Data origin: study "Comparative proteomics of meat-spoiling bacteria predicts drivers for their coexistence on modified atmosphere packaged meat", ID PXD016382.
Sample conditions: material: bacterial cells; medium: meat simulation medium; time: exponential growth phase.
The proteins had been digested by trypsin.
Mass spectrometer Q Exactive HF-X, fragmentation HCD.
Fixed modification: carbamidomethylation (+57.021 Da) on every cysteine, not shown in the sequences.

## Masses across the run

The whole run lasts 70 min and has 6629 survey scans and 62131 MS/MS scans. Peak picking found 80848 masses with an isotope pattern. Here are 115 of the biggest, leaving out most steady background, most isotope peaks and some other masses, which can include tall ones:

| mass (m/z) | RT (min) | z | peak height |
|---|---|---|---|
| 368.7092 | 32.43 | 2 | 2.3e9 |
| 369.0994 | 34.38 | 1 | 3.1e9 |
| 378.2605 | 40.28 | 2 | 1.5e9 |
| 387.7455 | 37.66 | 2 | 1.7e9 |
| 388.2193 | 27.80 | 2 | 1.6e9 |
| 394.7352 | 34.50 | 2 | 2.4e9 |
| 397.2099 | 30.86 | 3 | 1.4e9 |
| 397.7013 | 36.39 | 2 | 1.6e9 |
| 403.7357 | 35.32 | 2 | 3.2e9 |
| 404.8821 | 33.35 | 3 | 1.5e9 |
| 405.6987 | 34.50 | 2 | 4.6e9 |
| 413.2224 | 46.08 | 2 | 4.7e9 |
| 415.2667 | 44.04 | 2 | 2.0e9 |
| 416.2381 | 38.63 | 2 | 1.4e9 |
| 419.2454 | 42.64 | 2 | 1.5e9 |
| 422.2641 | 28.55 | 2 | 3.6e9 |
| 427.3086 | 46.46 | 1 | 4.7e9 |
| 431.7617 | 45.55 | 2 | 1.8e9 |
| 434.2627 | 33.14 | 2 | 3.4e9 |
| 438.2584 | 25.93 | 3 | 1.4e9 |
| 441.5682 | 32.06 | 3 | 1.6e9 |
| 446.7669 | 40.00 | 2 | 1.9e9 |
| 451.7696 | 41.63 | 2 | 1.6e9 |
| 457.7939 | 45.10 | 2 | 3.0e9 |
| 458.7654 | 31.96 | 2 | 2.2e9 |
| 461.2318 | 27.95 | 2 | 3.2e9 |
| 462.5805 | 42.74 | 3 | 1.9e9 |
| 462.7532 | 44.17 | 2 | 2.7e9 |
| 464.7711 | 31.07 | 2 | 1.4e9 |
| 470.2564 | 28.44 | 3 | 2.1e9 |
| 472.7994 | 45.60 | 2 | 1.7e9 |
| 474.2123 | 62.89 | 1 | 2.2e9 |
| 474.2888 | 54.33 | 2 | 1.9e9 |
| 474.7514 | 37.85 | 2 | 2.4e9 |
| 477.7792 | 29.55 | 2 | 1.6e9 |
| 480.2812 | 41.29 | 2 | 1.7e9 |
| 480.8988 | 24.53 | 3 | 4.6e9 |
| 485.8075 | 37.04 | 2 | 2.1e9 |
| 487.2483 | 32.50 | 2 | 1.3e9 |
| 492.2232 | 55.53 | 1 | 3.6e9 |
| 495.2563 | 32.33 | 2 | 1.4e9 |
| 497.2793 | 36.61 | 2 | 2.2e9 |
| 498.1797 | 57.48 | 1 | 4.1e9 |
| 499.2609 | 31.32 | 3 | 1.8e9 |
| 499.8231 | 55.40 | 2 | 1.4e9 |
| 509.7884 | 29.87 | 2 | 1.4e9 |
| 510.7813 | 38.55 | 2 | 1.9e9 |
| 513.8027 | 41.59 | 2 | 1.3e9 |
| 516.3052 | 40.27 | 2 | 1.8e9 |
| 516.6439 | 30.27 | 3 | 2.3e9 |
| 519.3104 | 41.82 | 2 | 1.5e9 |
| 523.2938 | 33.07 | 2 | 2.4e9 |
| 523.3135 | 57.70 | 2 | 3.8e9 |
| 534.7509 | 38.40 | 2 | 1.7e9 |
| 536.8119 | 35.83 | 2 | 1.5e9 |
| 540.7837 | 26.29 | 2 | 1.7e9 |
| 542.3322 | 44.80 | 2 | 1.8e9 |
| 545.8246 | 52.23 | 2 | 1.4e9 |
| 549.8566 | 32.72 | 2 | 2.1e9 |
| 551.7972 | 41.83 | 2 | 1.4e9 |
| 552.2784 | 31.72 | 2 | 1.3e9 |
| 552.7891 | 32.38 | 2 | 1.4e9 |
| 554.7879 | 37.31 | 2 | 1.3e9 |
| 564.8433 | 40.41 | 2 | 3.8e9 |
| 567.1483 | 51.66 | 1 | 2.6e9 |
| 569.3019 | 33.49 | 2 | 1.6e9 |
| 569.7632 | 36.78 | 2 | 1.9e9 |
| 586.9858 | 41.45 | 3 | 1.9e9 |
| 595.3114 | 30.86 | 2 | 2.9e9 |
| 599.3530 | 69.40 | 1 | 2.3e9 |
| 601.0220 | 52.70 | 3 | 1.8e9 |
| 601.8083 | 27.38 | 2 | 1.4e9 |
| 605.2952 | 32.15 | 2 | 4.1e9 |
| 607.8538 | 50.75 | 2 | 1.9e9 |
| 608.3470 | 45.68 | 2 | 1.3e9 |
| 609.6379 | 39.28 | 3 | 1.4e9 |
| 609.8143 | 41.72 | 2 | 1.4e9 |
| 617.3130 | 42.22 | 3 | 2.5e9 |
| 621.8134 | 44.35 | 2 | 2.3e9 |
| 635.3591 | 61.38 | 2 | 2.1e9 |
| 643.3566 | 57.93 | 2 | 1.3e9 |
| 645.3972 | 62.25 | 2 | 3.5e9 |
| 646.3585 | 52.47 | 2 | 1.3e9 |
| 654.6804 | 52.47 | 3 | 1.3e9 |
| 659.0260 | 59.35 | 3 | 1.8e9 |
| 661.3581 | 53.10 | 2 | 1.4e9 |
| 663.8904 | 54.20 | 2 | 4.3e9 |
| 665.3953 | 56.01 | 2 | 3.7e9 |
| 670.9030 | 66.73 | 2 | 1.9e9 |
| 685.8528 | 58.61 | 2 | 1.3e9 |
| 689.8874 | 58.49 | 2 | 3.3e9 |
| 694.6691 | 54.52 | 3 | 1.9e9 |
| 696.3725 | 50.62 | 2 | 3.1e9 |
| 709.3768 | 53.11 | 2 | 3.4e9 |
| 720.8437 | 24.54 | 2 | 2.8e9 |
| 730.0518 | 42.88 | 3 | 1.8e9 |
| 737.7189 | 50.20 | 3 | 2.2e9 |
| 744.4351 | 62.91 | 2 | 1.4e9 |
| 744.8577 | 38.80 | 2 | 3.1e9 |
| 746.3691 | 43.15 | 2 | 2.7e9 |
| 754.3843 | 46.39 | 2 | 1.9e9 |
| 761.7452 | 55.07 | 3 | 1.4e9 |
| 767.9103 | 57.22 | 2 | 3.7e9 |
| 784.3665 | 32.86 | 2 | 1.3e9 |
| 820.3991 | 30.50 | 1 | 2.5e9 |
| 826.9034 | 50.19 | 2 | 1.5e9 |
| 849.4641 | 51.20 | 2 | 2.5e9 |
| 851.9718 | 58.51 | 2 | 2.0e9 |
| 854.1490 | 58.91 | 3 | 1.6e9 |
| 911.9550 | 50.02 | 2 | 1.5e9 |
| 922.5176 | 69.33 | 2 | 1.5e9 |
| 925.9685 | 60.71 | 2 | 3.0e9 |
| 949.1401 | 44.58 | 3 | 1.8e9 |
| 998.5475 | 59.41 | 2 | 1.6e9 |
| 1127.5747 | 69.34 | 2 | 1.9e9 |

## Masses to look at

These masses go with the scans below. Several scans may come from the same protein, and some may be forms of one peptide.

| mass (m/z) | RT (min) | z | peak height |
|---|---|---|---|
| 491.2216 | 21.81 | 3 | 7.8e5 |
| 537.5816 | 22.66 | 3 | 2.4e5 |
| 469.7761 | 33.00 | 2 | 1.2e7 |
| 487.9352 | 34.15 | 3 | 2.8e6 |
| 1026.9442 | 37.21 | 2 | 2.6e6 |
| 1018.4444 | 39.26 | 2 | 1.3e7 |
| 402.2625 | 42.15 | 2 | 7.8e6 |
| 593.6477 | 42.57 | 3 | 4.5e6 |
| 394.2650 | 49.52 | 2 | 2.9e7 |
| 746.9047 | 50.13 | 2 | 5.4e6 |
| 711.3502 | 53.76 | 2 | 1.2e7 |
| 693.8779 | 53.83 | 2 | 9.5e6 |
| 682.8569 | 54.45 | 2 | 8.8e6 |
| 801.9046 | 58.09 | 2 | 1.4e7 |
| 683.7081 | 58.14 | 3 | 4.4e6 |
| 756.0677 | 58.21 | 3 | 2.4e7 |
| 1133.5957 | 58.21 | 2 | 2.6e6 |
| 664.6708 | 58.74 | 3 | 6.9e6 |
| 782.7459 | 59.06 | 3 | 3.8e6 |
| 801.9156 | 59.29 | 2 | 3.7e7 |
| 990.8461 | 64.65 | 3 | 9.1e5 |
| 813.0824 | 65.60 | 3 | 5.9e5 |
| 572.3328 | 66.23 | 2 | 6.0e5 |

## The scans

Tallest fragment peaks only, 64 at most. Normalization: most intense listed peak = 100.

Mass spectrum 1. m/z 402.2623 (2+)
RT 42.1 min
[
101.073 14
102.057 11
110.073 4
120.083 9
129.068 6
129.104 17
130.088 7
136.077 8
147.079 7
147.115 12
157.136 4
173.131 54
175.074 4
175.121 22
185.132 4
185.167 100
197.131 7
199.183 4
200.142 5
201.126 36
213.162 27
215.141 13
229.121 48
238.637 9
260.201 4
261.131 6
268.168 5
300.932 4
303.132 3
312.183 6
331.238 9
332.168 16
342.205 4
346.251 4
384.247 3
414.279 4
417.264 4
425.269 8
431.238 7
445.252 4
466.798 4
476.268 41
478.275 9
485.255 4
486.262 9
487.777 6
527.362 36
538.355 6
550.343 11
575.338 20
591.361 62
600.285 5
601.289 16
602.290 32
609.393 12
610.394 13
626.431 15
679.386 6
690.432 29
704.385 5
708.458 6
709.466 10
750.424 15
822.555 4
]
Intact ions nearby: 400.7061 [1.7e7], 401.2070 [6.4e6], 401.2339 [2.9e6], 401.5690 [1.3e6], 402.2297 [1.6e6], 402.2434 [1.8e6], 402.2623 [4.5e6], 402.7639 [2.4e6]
Fragment matches:
129.104,y1-H2O
130.088,y1-NH3
147.115,y1
185.167,a2
213.162,b2
260.201,y2
331.238,y3
332.168,internal LM(ox)A
414.279,y4-CH4SO
431.238,internal VLM(ox)A
445.252,internal LM(ox)AI
478.275,y4
527.362,y5-CH4SO
591.361,y5
626.431,y6-CH4SO
690.432,y6
Interpretation: IVLM(ox)AIK (confidence 0.99)
Another precursor seems to contribute: IVELAEGFAKK (3+, m/z 402.24): b3 342.205, y3 346.251, y5 550.343, y6 679.386, y7 750.424

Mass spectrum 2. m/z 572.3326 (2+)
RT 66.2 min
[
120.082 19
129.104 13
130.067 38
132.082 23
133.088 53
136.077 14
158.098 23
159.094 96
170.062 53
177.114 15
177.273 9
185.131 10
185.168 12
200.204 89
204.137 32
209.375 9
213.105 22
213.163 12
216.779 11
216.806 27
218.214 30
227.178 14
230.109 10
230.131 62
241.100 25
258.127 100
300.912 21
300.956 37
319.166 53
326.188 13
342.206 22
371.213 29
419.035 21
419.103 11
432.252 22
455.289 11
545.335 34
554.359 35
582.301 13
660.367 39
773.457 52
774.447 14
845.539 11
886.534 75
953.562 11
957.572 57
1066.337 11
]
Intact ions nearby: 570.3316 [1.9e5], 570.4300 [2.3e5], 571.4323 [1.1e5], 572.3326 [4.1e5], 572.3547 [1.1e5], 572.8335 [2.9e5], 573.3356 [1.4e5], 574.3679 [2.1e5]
Fragment matches:
129.104,y1-H2O
159.094,immonium W
185.131,internal AL
204.137,y2
227.178,internal LL
230.131,a2
258.127,b2
319.166,y3
342.206,internal LLD
371.213,b3
432.252,y4
545.335,y5
660.367,y6
773.457,y7
886.534,y8
957.572,y9
Interpretation: WALLDLIDGK (confidence 0.99)

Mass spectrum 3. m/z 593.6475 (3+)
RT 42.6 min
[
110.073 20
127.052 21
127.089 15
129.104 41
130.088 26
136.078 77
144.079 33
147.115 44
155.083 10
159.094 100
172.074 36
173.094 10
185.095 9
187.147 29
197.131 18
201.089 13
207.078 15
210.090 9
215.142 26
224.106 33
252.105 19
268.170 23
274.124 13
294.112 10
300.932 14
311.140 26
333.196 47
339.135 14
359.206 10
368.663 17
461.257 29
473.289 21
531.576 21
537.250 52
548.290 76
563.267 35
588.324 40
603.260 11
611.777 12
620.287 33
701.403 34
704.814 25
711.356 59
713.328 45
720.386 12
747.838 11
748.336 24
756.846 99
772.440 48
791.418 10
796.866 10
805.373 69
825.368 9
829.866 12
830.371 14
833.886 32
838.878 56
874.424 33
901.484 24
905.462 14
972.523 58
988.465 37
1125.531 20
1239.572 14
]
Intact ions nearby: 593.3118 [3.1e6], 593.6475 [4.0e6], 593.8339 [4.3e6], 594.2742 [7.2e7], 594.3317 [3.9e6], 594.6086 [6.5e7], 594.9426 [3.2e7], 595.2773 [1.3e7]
Fragment matches:
129.104,y1-H2O
130.088,y1-NH3
147.115,y1
274.124,b2
720.386,y6
791.418,y7
905.462,y8
Interpretation: ICKETLQNAEETLTK as its M+1 isotope (confidence 0.85)

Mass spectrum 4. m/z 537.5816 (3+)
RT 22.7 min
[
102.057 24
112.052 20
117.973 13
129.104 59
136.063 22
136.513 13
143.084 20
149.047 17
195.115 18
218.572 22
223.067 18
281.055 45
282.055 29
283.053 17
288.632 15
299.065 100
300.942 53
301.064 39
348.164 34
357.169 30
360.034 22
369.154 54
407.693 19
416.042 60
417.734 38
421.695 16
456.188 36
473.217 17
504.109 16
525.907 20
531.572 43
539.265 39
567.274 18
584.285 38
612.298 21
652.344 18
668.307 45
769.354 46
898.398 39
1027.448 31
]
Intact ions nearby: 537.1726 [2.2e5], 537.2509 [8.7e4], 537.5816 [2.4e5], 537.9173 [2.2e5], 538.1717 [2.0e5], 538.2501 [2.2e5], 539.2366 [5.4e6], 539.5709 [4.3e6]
Fragment matches:
102.057,immonium E
348.164,b6-H2O^2
357.169,b6^2
369.154,b3
421.695,b7^2
456.188,b4
531.572,parent-H2O^3
539.265,y4
584.285,b5
668.307,y5
769.354,y6
898.398,y7
1027.448,y8
Interpretation: RN(-nh3)DSKEETENSYR (confidence 0.70)

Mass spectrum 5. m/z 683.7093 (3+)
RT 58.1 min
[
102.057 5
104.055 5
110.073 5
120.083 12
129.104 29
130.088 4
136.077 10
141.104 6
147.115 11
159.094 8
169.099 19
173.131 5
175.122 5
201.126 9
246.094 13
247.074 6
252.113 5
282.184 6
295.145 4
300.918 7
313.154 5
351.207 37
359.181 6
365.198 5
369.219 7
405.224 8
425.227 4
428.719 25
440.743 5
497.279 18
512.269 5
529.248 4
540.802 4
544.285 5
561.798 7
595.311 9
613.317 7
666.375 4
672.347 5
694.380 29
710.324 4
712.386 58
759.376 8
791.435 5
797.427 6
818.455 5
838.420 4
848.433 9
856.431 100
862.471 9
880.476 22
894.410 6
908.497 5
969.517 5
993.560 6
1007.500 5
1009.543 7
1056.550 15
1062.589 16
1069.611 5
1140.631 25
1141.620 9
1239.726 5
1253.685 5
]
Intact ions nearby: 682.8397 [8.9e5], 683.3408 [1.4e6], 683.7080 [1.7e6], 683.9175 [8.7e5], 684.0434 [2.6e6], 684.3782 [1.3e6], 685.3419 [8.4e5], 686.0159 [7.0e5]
Fragment matches:
110.073,immonium H
120.083,immonium F
129.104,y1-H2O
130.088,y1-NH3
136.077,immonium Y
141.104,internal PA-CO
147.115,y1
169.099,internal PA
173.131,internal TV-CO
201.126,internal TV
252.113,b2
282.184,internal PAI
295.145,internal PSQ-H2O
313.154,internal PSQ
365.198,b3
369.219,internal TVPA
405.224,b7^2
428.719,y7^2
440.743,b8^2
512.269,b4
540.802,b10^2
544.285,y4
595.311,b5-H2O
613.317,b5
672.347,y5
694.380,b6-H2O
710.324,internal PSQSFY
712.386,b6
759.376,y6
791.435,b7-H2O
838.420,y7-H2O
856.431,y7
862.471,b8-H2O
880.476,b8
969.517,y8
993.560,b9
1056.550,y9
1062.589,b10-H2O
Interpretation: HNLFTVPAISIPSQSFYK (confidence 0.99)

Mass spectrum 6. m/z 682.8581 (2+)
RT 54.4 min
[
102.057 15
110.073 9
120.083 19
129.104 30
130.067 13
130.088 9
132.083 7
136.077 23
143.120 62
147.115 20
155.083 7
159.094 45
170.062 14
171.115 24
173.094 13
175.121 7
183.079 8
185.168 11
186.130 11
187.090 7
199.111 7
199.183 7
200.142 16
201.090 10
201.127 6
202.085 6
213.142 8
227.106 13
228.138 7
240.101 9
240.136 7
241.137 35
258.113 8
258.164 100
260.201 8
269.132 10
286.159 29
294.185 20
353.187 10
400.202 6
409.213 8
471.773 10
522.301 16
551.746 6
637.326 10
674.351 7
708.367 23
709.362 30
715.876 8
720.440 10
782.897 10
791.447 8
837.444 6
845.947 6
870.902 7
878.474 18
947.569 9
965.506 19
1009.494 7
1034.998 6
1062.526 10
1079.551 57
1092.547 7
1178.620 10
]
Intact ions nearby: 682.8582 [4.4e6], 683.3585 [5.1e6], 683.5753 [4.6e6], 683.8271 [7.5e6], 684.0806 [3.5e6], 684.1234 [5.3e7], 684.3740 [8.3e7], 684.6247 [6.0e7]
Fragment matches:
120.083,immonium F
129.104,y1-H2O
130.088,y1-NH3
143.120,internal GI-CO
147.115,y1
159.094,immonium W
171.115,internal GI
202.085,internal NS
258.164,a2
286.159,b2
294.185,y2
400.202,b3
409.213,y3
522.301,y4
637.326,y5
708.367,y6
878.474,y8
965.506,y9
1062.526,y10-NH3
1079.551,y10
1178.620,y11
Interpretation: WVNSGIADLDFK (confidence 0.99)

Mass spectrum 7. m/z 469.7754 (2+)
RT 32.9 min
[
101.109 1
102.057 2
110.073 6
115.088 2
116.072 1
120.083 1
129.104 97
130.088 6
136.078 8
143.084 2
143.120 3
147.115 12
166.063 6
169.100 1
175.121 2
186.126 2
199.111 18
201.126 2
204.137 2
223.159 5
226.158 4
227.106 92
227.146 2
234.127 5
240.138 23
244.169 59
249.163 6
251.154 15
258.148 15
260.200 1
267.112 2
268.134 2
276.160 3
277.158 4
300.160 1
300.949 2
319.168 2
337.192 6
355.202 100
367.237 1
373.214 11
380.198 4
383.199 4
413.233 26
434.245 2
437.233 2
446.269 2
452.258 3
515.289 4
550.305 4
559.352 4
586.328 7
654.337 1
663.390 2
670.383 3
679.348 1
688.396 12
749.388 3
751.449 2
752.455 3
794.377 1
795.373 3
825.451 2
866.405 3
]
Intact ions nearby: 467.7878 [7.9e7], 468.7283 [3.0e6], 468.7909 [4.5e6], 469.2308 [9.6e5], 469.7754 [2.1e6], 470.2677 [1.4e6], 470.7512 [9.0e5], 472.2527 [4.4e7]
Fragment matches:
101.109,immonium K
102.057,immonium E
110.073,immonium H
129.104,y1-H2O
130.088,y1-NH3
147.115,y1
223.159,a2
251.154,b2
260.200,y2
380.198,b3
550.305,b5
559.352,y5
670.383,y6-H2O
679.348,b6
688.396,y6
Interpretation: HLEAVEIK (confidence 0.85)

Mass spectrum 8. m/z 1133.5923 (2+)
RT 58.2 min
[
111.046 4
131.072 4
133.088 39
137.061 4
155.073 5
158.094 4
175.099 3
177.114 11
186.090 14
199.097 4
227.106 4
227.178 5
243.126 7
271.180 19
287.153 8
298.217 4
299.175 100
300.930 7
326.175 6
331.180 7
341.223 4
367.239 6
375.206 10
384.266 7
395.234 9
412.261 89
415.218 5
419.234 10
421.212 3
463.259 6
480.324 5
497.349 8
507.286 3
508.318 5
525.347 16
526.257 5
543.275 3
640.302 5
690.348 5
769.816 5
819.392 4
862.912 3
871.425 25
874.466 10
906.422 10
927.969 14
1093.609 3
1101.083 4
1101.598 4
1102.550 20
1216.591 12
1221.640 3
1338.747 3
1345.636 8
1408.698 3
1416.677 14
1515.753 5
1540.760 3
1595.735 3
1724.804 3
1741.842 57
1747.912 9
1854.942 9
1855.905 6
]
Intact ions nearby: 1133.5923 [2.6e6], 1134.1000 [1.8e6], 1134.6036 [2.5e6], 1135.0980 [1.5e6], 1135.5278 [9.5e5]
Fragment matches:
158.094,a2
186.090,b2
227.106,internal PE
227.178,internal LI
271.180,a3
298.217,internal ALI
299.175,b3
326.175,internal PEV
384.266,a4
395.234,b4-NH3
412.261,b4
415.218,y3
497.349,a5
508.318,b5-NH3
525.347,b5
526.257,y4-NH3
543.275,y4
640.302,internal PEVAEN
690.348,y5
819.392,y6
862.912,y15-NH3^2
871.425,y15^2
906.422,y7
927.969,y16^2
1102.550,y9
1216.591,y10
1345.636,y11
1416.677,y12
1515.753,y13
1724.804,y15-NH3
1741.842,y15
1854.942,y16
Interpretation: NALILPEVAENPVSEFQHMK (confidence 0.99)

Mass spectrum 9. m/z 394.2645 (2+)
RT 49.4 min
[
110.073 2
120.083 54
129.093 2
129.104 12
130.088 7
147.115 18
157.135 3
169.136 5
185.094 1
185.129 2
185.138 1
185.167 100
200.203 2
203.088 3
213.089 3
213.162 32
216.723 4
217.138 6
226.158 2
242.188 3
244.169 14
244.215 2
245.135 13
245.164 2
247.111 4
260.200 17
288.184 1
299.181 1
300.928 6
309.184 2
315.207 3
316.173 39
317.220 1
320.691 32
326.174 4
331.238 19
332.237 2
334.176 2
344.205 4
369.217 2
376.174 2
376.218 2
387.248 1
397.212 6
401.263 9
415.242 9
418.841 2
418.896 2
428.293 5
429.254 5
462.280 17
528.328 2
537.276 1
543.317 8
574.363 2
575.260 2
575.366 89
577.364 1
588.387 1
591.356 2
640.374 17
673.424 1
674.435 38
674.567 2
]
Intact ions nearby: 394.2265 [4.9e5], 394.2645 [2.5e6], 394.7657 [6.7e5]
Compared with scan 1, this peptide measures about 16.00 Da lighter. Recurring here: scan 1's b2, y1, y2 and y3. Moved by the same mass: that scan's y4 to 462.280, y5 to 575.366, y6 to 674.435.
Fragment matches:
129.104,y1-H2O
130.088,y1-NH3
147.115,y1
157.135,internal AI-CO
185.129,internal AI
185.167,a2
203.088,internal MA
213.162,b2
217.138,internal LM-CO
242.188,y2-H2O
245.135,internal LM
260.200,y2
288.184,y5^2
316.173,internal LMA
331.238,y3
344.205,internal VLM
415.242,internal VLMA
462.280,y4
528.328,b5
575.366,y5
674.435,y6
Interpretation: IVLMAIK (confidence 0.99)

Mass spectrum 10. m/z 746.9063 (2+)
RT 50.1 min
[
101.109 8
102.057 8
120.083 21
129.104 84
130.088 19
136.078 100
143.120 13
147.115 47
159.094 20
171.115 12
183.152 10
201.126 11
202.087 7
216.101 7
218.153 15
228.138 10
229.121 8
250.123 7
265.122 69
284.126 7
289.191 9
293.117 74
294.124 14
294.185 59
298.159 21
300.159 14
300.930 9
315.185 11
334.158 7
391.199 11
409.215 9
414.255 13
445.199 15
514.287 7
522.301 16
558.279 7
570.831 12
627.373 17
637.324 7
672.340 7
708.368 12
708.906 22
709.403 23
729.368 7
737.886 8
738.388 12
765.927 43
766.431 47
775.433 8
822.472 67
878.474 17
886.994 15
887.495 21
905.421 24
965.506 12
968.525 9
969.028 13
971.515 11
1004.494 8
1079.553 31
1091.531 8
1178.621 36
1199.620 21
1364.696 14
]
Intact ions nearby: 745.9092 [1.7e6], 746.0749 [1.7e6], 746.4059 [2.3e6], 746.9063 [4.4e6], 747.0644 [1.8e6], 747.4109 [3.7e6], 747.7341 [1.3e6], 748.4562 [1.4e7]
Relative to scan 6, the neutral mass is about 128.10 Da heavier. Shared peaks include that scan's y3, y4, y5, y6, y8, y9, y10 and y11. Moved by the same mass: that scan's b2 to 414.255 (b3 here).
Fragment matches:
101.109,a1
120.083,immonium F
129.104,y1-H2O
130.088,y1-NH3
147.115,y1
159.094,immonium W
294.185,y2
298.159,b2-NH3
300.159,internal IAD
315.185,b2
391.199,y3-H2O
409.215,y3
414.255,b3
522.301,y4
637.324,y5
708.368,y6
737.886,parent-H2O^2
738.388,parent-NH3^2
878.474,y8
965.506,y9
971.515,b9
1079.553,y10
1178.621,y11
1199.620,b11
1364.696,y12
Interpretation: KWVNSGIADLDFK (confidence 0.99)

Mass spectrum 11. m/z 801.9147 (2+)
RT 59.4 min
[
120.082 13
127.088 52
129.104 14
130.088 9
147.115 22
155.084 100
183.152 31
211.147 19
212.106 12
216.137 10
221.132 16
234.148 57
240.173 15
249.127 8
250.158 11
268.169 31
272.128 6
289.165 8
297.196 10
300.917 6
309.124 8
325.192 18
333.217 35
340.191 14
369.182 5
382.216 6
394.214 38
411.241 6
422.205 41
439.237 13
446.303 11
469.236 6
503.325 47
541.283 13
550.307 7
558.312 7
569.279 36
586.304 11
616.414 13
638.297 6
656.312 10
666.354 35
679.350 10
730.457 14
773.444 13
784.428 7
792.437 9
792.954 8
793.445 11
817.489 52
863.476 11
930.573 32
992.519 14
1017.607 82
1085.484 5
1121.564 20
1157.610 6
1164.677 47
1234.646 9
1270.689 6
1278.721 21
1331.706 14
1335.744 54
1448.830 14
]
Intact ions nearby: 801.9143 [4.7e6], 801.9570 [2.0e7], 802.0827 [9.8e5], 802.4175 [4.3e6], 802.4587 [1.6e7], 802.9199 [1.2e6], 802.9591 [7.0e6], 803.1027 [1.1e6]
Fragment matches:
120.082,immonium F
129.104,y1-H2O
130.088,y1-NH3
147.115,y1
272.128,b3
369.182,b4
550.307,y4
666.354,y11^2
679.350,y5
792.437,y6
863.476,y7
992.519,y8
1121.564,y9
1234.646,y10
1331.706,y11
Interpretation: GDVPLEEALEQFQK (confidence 0.90)

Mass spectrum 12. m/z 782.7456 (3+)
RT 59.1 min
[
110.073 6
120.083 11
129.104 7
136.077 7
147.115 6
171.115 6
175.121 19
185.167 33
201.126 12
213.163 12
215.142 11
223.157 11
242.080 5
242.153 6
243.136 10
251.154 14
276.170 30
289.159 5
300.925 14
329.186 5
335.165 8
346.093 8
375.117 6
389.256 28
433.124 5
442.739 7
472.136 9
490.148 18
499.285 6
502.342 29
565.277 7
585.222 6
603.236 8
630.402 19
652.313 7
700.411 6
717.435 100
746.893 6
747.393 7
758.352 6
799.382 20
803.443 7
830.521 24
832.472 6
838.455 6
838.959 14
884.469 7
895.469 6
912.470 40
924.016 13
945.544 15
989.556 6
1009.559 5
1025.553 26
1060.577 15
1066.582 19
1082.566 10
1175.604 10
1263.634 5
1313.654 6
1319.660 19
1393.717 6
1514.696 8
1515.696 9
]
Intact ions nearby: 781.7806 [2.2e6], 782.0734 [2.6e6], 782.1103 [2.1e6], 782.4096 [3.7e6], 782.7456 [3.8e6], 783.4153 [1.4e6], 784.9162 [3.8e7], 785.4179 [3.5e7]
Fragment matches:
110.073,immonium H
120.083,immonium F
171.115,internal LG
175.121,y1
201.126,internal IS
215.142,a2
242.153,internal QL
243.136,b2
276.170,y2
329.186,internal ISQ
346.093,internal DDD
375.117,internal GSDD
389.256,y3
433.124,internal SDDD
502.342,y4
565.277,b5
630.402,y5
652.313,b6
700.411,y6-NH3
717.435,y6
799.382,b7
830.521,y7
884.469,a8
912.470,b8
945.544,y8
1025.553,b9
1060.577,y9
1175.604,y10
1319.660,y12
1514.696,b14
1515.696,b14 isotope
Interpretation: LEANHSFLLGSDDDISQLLTR as its M+2 isotope (confidence 0.99)

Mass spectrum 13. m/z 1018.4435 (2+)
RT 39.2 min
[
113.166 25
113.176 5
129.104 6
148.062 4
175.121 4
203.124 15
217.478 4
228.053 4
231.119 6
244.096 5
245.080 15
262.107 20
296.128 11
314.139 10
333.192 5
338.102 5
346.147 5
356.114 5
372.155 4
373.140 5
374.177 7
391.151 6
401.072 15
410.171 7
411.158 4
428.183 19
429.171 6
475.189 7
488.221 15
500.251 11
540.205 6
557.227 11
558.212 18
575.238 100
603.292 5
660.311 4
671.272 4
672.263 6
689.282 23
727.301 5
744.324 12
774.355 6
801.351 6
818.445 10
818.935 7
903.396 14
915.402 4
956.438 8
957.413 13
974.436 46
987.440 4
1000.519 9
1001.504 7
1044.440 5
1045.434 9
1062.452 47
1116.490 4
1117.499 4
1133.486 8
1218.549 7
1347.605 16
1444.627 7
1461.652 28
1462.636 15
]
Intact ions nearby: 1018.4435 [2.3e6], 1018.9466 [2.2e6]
Fragment matches:
148.062,y1
203.124,a2
231.119,b2
244.096,y2-H2O
245.080,y2-NH3
262.107,y2
296.128,internal PSE-H2O
314.139,internal PSE
346.147,b3
372.155,internal GNEA
373.140,y3-H2O
374.177,internal PFE
391.151,y3
428.183,internal ENPS
475.189,b4
488.221,internal PFEN
557.227,y5-H2O
558.212,y5-NH3
575.238,y5
603.292,b5
660.311,b6
671.272,y6-H2O
689.282,y6
774.355,b7
903.396,b8
957.413,b9-NH3
974.436,b9
1044.440,y9-H2O
1045.434,y9-NH3
1062.452,y9
1133.486,y10
1347.605,b12
1444.627,b13-NH3
1461.652,b13
Interpretation: MVDEKGNEAPFENPSENE (confidence 0.99)

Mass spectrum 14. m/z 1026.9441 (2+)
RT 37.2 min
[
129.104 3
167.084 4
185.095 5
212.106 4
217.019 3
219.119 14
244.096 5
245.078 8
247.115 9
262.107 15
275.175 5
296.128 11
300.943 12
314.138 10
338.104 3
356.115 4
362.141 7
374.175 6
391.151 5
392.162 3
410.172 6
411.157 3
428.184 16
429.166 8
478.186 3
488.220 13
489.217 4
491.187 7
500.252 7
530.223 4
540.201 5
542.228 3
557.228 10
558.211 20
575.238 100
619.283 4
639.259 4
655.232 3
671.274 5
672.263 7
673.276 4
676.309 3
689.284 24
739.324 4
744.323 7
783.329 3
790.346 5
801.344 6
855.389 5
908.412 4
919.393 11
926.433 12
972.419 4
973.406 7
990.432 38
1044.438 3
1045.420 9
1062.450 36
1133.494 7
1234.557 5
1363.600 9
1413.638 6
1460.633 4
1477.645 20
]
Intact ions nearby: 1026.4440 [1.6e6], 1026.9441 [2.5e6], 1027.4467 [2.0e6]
Fragment matches:
167.084,internal PS-H2O
185.095,internal PS
212.106,internal NP
219.119,a2
244.096,y2-H2O
245.078,y2-NH3
247.115,b2
262.107,y2
296.128,internal PSE-H2O
314.138,internal PSE
362.141,b3
374.175,internal PFE
391.151,y3
428.184,internal ENPS
478.186,y4
488.220,internal PFEN
491.187,b4
557.228,y5-H2O
558.211,y5-NH3
575.238,y5
619.283,b5
671.274,y6-H2O
676.309,b6
689.284,y6
739.324,b13^2
790.346,b7
855.389,b8-CH4SO
919.393,b8
926.433,b9-CH4SO
972.419,b9-H2O
973.406,b9-NH3
990.432,b9
1044.438,y9-H2O
1045.420,y9-NH3
1062.450,y9
1133.494,y10
1234.557,b11
1363.600,b12
1413.638,b13-CH4SO
1477.645,b13
Interpretation: M(ox)VDEKGNEAPFENPSENE as its M+1 isotope (confidence 0.99)

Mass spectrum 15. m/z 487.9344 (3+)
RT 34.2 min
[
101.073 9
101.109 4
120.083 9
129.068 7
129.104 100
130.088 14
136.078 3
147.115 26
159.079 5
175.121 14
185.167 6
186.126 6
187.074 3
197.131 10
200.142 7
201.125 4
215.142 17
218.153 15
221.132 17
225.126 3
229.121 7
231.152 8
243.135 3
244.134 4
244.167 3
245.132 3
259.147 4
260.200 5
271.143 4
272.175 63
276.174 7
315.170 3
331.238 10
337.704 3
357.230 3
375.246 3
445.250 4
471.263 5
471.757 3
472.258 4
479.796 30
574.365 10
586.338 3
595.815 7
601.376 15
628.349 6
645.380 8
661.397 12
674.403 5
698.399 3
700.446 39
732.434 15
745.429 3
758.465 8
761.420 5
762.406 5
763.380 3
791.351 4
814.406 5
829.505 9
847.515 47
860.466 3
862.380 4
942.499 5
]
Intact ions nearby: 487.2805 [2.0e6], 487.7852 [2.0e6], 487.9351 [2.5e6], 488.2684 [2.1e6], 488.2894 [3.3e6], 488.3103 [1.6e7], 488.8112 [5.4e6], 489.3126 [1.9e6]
Fragment matches: none
Interpretation: not identified

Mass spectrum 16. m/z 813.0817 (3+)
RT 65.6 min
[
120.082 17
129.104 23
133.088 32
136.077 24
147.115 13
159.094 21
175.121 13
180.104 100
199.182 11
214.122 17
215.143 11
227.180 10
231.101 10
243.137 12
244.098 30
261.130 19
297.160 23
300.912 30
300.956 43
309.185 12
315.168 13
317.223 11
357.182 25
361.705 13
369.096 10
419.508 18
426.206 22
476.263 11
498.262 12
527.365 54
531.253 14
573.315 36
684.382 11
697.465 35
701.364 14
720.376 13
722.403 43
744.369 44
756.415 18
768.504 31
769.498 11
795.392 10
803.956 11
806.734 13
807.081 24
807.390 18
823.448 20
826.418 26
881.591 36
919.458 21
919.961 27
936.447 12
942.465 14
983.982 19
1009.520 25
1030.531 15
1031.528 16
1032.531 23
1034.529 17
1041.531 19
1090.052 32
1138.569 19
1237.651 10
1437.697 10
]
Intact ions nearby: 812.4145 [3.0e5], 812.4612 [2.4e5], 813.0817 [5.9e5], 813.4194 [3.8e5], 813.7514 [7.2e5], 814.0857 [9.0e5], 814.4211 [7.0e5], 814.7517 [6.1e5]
Fragment matches:
120.082,immonium F
129.104,y1-H2O
147.115,y1
159.094,immonium W
244.098,b2
297.160,internal GEK-H2O
315.168,internal GEK
357.182,b3
476.263,y4
573.315,y5
720.376,y6
744.369,y13-NH3^2
806.734,parent-H2O^3
807.081,parent-NH3^3
826.418,y14^2
919.458,y15^2
919.961,y15^2 isotope
983.982,y16^2
1031.528,y17-H2O^2
1034.529,y9
Interpretation: QDLLEWFNENIGEKFPPMTK as its M+1 isotope (confidence 0.90)

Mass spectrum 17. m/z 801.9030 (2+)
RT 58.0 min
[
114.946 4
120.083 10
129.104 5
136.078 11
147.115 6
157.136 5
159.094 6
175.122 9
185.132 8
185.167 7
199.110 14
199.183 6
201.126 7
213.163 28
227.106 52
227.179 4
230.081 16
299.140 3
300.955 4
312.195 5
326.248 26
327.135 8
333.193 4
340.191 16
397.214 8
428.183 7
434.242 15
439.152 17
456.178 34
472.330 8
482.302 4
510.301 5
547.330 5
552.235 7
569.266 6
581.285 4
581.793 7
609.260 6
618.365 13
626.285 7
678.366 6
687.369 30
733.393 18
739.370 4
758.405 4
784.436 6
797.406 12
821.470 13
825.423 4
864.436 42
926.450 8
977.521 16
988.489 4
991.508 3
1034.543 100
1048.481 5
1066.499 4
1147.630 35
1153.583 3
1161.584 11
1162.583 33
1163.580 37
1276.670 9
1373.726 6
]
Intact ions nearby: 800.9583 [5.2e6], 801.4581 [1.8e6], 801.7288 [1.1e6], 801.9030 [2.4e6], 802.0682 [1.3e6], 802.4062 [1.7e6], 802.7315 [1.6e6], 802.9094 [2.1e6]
Fragment matches:
157.136,internal AI-CO
175.122,y1
185.132,internal AI
199.110,internal PE-CO
227.106,internal PE
230.081,b2
299.140,a3
327.135,b3
333.193,y3
340.191,internal PEI
397.214,internal PEIG
428.183,a4
434.242,y4
439.152,b4-NH3
456.178,b4
510.301,internal PEIGI
547.330,y5
552.235,b5-NH3
569.266,b5
609.260,b6-NH3
618.365,y6
626.285,b6
678.366,y13-H2O^2
687.369,y13^2
733.393,y7
739.370,b7
864.436,y8
977.521,y9
1034.543,y10
1147.630,y11
1276.670,y12
1373.726,y13
Interpretation: DNPEIGIMDAITASR (confidence 0.99)

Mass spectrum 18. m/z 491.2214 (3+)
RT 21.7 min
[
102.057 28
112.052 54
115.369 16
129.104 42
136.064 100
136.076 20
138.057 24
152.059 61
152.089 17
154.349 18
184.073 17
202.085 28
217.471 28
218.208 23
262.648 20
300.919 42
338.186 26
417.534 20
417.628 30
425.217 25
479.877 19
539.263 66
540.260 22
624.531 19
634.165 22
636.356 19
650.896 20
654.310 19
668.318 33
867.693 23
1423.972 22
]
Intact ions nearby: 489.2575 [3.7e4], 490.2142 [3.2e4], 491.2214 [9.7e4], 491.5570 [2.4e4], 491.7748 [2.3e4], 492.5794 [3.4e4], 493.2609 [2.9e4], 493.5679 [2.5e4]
Fragment matches:
136.076,immonium Y
202.085,a2
338.186,y2
425.217,y3
539.263,y4
Interpretation: NDSKEETENSYR (confidence 0.65)

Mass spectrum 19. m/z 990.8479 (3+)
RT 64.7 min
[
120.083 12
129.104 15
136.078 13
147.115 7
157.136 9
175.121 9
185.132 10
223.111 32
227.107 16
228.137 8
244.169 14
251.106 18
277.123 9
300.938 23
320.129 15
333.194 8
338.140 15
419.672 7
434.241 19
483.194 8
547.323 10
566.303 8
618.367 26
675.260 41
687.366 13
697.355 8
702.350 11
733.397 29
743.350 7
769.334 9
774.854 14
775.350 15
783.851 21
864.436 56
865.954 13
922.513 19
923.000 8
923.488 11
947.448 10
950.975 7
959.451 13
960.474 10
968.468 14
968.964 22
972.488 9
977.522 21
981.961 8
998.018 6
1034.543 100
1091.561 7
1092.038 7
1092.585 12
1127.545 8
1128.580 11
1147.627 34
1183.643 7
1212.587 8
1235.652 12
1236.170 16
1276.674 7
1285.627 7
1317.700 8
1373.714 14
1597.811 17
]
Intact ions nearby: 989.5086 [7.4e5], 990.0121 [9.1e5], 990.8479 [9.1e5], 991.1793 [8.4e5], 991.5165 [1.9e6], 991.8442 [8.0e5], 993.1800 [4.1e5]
Against scan 17, this peptide measures about 1367.73 Da heavier. Shared peaks include scan 17's y7, y8, y9, y10, y11, y12, y13 and y13^2. Shifted by that mass: that scan's b2 to 1597.811 (b14 here).
Fragment matches:
136.078,immonium Y
157.136,internal AL-CO
175.121,y1
185.132,internal AL
223.111,a2
227.107,internal PE
228.137,internal LN
251.106,b2
320.129,b3-H2O
333.194,y3
338.140,b3
434.241,y4
483.194,b4-H2O
547.323,y5
618.367,y6
687.366,y13^2
733.397,y7
769.334,b7-H2O
864.436,y8
865.954,y16^2
922.513,y17^2
960.474,b17-NH3^2
977.522,y9
1034.543,y10
1092.585,y20^2
1127.545,b10
1147.627,y11
1183.643,y22-NH3^2
1212.587,b22^2
1235.652,y23^2
1276.674,y12
1373.714,y13
1597.811,b14
Interpretation: SYSYSQALNILKDNPEIGIMDAITASR (confidence 0.99)

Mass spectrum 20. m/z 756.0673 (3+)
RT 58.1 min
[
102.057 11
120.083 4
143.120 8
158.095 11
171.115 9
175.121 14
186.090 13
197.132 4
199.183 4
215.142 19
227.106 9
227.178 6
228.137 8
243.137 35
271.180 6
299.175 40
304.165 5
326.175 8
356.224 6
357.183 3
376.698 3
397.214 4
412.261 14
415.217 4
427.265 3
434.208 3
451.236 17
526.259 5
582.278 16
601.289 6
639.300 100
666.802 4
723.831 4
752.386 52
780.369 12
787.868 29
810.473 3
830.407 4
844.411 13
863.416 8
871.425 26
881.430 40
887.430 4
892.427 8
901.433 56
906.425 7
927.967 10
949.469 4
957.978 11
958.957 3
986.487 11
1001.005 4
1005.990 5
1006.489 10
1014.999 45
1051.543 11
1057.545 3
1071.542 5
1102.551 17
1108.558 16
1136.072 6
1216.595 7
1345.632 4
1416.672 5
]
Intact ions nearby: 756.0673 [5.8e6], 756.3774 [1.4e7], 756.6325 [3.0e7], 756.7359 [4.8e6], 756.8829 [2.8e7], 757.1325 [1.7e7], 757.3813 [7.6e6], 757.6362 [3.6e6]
The same neutral mass as scan 8, at another charge and at about the same time. The peaks in common include scan 8's y3, y7, y9, y10, y11, y12, y15^2 and y16^2.
Fragment matches:
102.057,immonium E
120.083,immonium F
158.095,a2
186.090,b2
271.180,a3
299.175,b3
326.175,internal PEV
397.214,internal PEVA
412.261,b4
415.217,y3
526.259,internal PEVAE
871.425,y15^2
906.425,y7
927.967,y16^2
1051.543,b19-H2O^2
1102.551,y9
1216.595,y10
1345.632,y11
1416.672,y12
Interpretation: NALILPEVAENPVSEFQHMK (confidence 0.99)

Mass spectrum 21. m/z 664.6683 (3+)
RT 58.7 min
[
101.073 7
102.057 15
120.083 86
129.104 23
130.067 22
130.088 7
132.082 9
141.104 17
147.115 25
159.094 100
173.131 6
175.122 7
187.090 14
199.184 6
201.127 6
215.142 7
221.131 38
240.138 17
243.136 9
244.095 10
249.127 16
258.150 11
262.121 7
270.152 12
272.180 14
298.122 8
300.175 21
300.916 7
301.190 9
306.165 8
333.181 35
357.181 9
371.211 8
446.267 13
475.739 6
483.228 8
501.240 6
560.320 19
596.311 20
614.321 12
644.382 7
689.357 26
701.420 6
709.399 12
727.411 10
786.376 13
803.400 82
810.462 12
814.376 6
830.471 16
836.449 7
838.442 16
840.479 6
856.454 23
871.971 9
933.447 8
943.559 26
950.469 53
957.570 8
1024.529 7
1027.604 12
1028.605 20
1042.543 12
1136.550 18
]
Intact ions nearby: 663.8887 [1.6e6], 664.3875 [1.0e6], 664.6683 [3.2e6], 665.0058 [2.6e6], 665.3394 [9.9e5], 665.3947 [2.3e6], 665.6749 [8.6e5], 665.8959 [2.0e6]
Fragment matches:
101.073,immonium Q
102.057,a1
120.083,immonium F
129.104,y1-H2O
130.088,y1-NH3
147.115,y1
159.094,immonium W
215.142,internal LE-CO
240.138,b2-H2O
243.136,internal LE
244.095,internal QD
258.150,b2
262.121,internal FN
333.181,y3
357.181,internal QDL
446.267,y4
475.739,y8^2
483.228,b4-H2O
501.240,b4
596.311,b5-H2O
614.321,b5
689.357,y6
709.399,b6-H2O
727.411,b6
786.376,y7-NH3
803.400,y7
838.442,b7-H2O
856.454,b7
933.447,y8-NH3
950.469,y8
1024.529,b8-H2O
1042.543,b8
1136.550,y9
Interpretation: EKQDLLEWFNENIGEK (confidence 0.99)

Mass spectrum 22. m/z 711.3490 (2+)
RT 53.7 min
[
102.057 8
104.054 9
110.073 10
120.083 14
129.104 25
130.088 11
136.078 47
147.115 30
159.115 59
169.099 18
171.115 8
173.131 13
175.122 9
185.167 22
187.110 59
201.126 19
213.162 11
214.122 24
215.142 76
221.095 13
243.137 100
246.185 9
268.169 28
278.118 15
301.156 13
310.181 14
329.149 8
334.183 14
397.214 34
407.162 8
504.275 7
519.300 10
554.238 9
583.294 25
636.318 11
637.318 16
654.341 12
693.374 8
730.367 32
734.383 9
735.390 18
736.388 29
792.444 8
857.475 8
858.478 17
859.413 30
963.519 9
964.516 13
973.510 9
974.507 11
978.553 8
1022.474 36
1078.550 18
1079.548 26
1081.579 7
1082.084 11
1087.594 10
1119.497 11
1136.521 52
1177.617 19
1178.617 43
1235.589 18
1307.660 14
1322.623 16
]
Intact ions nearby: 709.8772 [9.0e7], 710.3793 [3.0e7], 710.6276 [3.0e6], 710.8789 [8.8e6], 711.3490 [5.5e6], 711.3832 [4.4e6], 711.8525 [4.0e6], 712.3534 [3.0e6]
Fragment matches:
102.057,immonium E
120.083,immonium F
129.104,y1-H2O
130.088,y1-NH3
136.078,immonium Y
147.115,y1
159.115,a2
169.099,b2-H2O
187.110,b2
214.122,internal VN
268.169,b3-H2O
278.118,internal NY
301.156,internal SVN
310.181,y2
397.214,y3
407.162,internal NYE
583.294,y4
730.367,y5
859.413,y6
1022.474,y7
1119.497,y8-NH3
1136.521,y8
1235.589,y9
1322.623,y10
Interpretation: VSVNYEFWSYK (confidence 0.99)

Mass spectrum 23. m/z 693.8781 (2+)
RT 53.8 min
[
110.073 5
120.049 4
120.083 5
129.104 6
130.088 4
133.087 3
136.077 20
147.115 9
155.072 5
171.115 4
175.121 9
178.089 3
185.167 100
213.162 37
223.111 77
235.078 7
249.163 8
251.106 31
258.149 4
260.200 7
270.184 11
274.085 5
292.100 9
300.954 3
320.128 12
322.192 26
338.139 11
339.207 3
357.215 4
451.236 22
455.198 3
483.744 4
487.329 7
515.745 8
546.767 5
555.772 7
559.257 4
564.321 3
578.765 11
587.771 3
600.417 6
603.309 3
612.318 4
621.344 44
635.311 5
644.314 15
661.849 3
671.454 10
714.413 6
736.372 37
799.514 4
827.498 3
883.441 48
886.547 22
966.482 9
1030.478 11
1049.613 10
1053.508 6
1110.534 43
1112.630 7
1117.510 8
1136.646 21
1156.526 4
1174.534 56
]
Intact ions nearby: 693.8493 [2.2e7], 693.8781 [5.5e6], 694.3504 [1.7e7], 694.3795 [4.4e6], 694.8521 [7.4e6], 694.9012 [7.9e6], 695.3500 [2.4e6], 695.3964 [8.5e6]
Fragment matches:
129.104,y1-H2O
130.088,y1-NH3
136.077,immonium Y
147.115,y1
223.111,a2
251.106,b2
260.200,y2
320.128,b3-H2O
338.139,b3
487.329,y4
600.417,y5
671.454,y6
799.514,y7
886.547,y8
1049.613,y9
1110.534,b10-NH3
1136.646,y10
Interpretation: SYSYSQALNILK (confidence 0.99)
Another precursor seems to contribute: VLGSM(ox)FDGIEFR (2+, m/z 693.85): y1 175.121, b2 213.162, b3 270.184, y2 322.192, b4 357.215, y3 451.236, y4 564.321, y5 621.344, y6 736.372, y7 883.441, y8 1030.478, y9 1117.510, y10 1174.534

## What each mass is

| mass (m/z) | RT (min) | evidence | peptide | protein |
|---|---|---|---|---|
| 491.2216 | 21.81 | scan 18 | NDSKEETENSYR (uncertain) | Transcriptional regulator (A0AAW9JUS6), if the peptide is right |
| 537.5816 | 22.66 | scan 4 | RN(-nh3)DSKEETENSYR (uncertain) | Transcriptional regulator (A0AAW9JUS6), if the peptide is right |
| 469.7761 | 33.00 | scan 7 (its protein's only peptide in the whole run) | HLEAVEIK | ABC transporter permease (A0AAW9JMY5) (rests on one peptide) |
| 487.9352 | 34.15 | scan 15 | unlabelled | - |
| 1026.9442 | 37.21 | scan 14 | M(ox)VDEKGNEAPFENPSENE as its M+1 isotope | xseB |
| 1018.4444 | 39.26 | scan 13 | MVDEKGNEAPFENPSENE | xseB |
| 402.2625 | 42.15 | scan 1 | IVLM(ox)AIK | Transcriptional regulator (A0AAW9JUS6) |
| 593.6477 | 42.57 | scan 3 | ICKETLQNAEETLTK as its M+1 isotope | xseB |
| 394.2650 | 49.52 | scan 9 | IVLMAIK | Transcriptional regulator (A0AAW9JUS6) |
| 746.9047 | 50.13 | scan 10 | KWVNSGIADLDFK | Transcriptional regulator (A0AAW9JUS6) |
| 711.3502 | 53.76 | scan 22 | VSVNYEFWSYK | Transcriptional regulator (A0AAW9JUS6) |
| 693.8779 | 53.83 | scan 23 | SYSYSQALNILK | DUF975 family protein (A0AAW9K4Y8) |
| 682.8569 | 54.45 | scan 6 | WVNSGIADLDFK | Transcriptional regulator (A0AAW9JUS6) |
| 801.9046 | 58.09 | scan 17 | DNPEIGIMDAITASR | DUF975 family protein (A0AAW9K4Y8) |
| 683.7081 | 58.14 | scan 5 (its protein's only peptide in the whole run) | HNLFTVPAISIPSQSFYK | SMI1/KNR4 family protein (A0AAW9K1G0) (rests on one peptide) |
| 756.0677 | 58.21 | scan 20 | NALILPEVAENPVSEFQHMK | Transcriptional regulator (A0AAW9JUS6) |
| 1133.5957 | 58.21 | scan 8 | NALILPEVAENPVSEFQHMK | Transcriptional regulator (A0AAW9JUS6) |
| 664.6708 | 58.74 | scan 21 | EKQDLLEWFNENIGEK | Transcriptional regulator (A0AAW9JUS6) |
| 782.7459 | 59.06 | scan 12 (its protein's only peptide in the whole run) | LEANHSFLLGSDDDISQLLTR as its M+2 isotope | SMI1/KNR4 family protein (A0AAW9K1G0) (rests on one peptide) |
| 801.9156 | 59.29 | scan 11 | GDVPLEEALEQFQK | xseB |
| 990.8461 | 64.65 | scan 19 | SYSYSQALNILKDNPEIGIMDAITASR | DUF975 family protein (A0AAW9K4Y8) |
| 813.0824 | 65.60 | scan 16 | QDLLEWFNENIGEKFPPMTK as its M+1 isotope | Transcriptional regulator (A0AAW9JUS6) |
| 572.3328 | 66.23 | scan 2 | WALLDLIDGK | DUF975 family protein (A0AAW9K4Y8) |

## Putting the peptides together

- Scans 1, 6, 8, 9, 10, 16, 20, 21 and 22: 7 peptides of Transcriptional regulator (RAK27_00985, A0AAW9JUS6). These scans cover residues 8-14, 71-90, 96-108, 130-140 and 158-179 of its 179 residues. Scans 4 and 18 may belong here too.
- Scans 2, 17, 19 and 23: 4 peptides of DUF975 family protein (RAK27_06540, A0AAW9K4Y8). These scans cover residues 98-107 and 151-177 of its 274 residues.
- Scans 3, 11, 13 and 14: 3 peptides of Exodeoxyribonuclease 7 small subunit (xseB, A0AAW9JST0). These scans cover residues 26-39 and 46-78 of its 78 residues.
- Scans 5 and 12: 2 peptides of SMI1/KNR4 family protein (RAK27_02995, A0AAW9K1G0). These scans cover residues 6-23 and 161-181 of its 256 residues.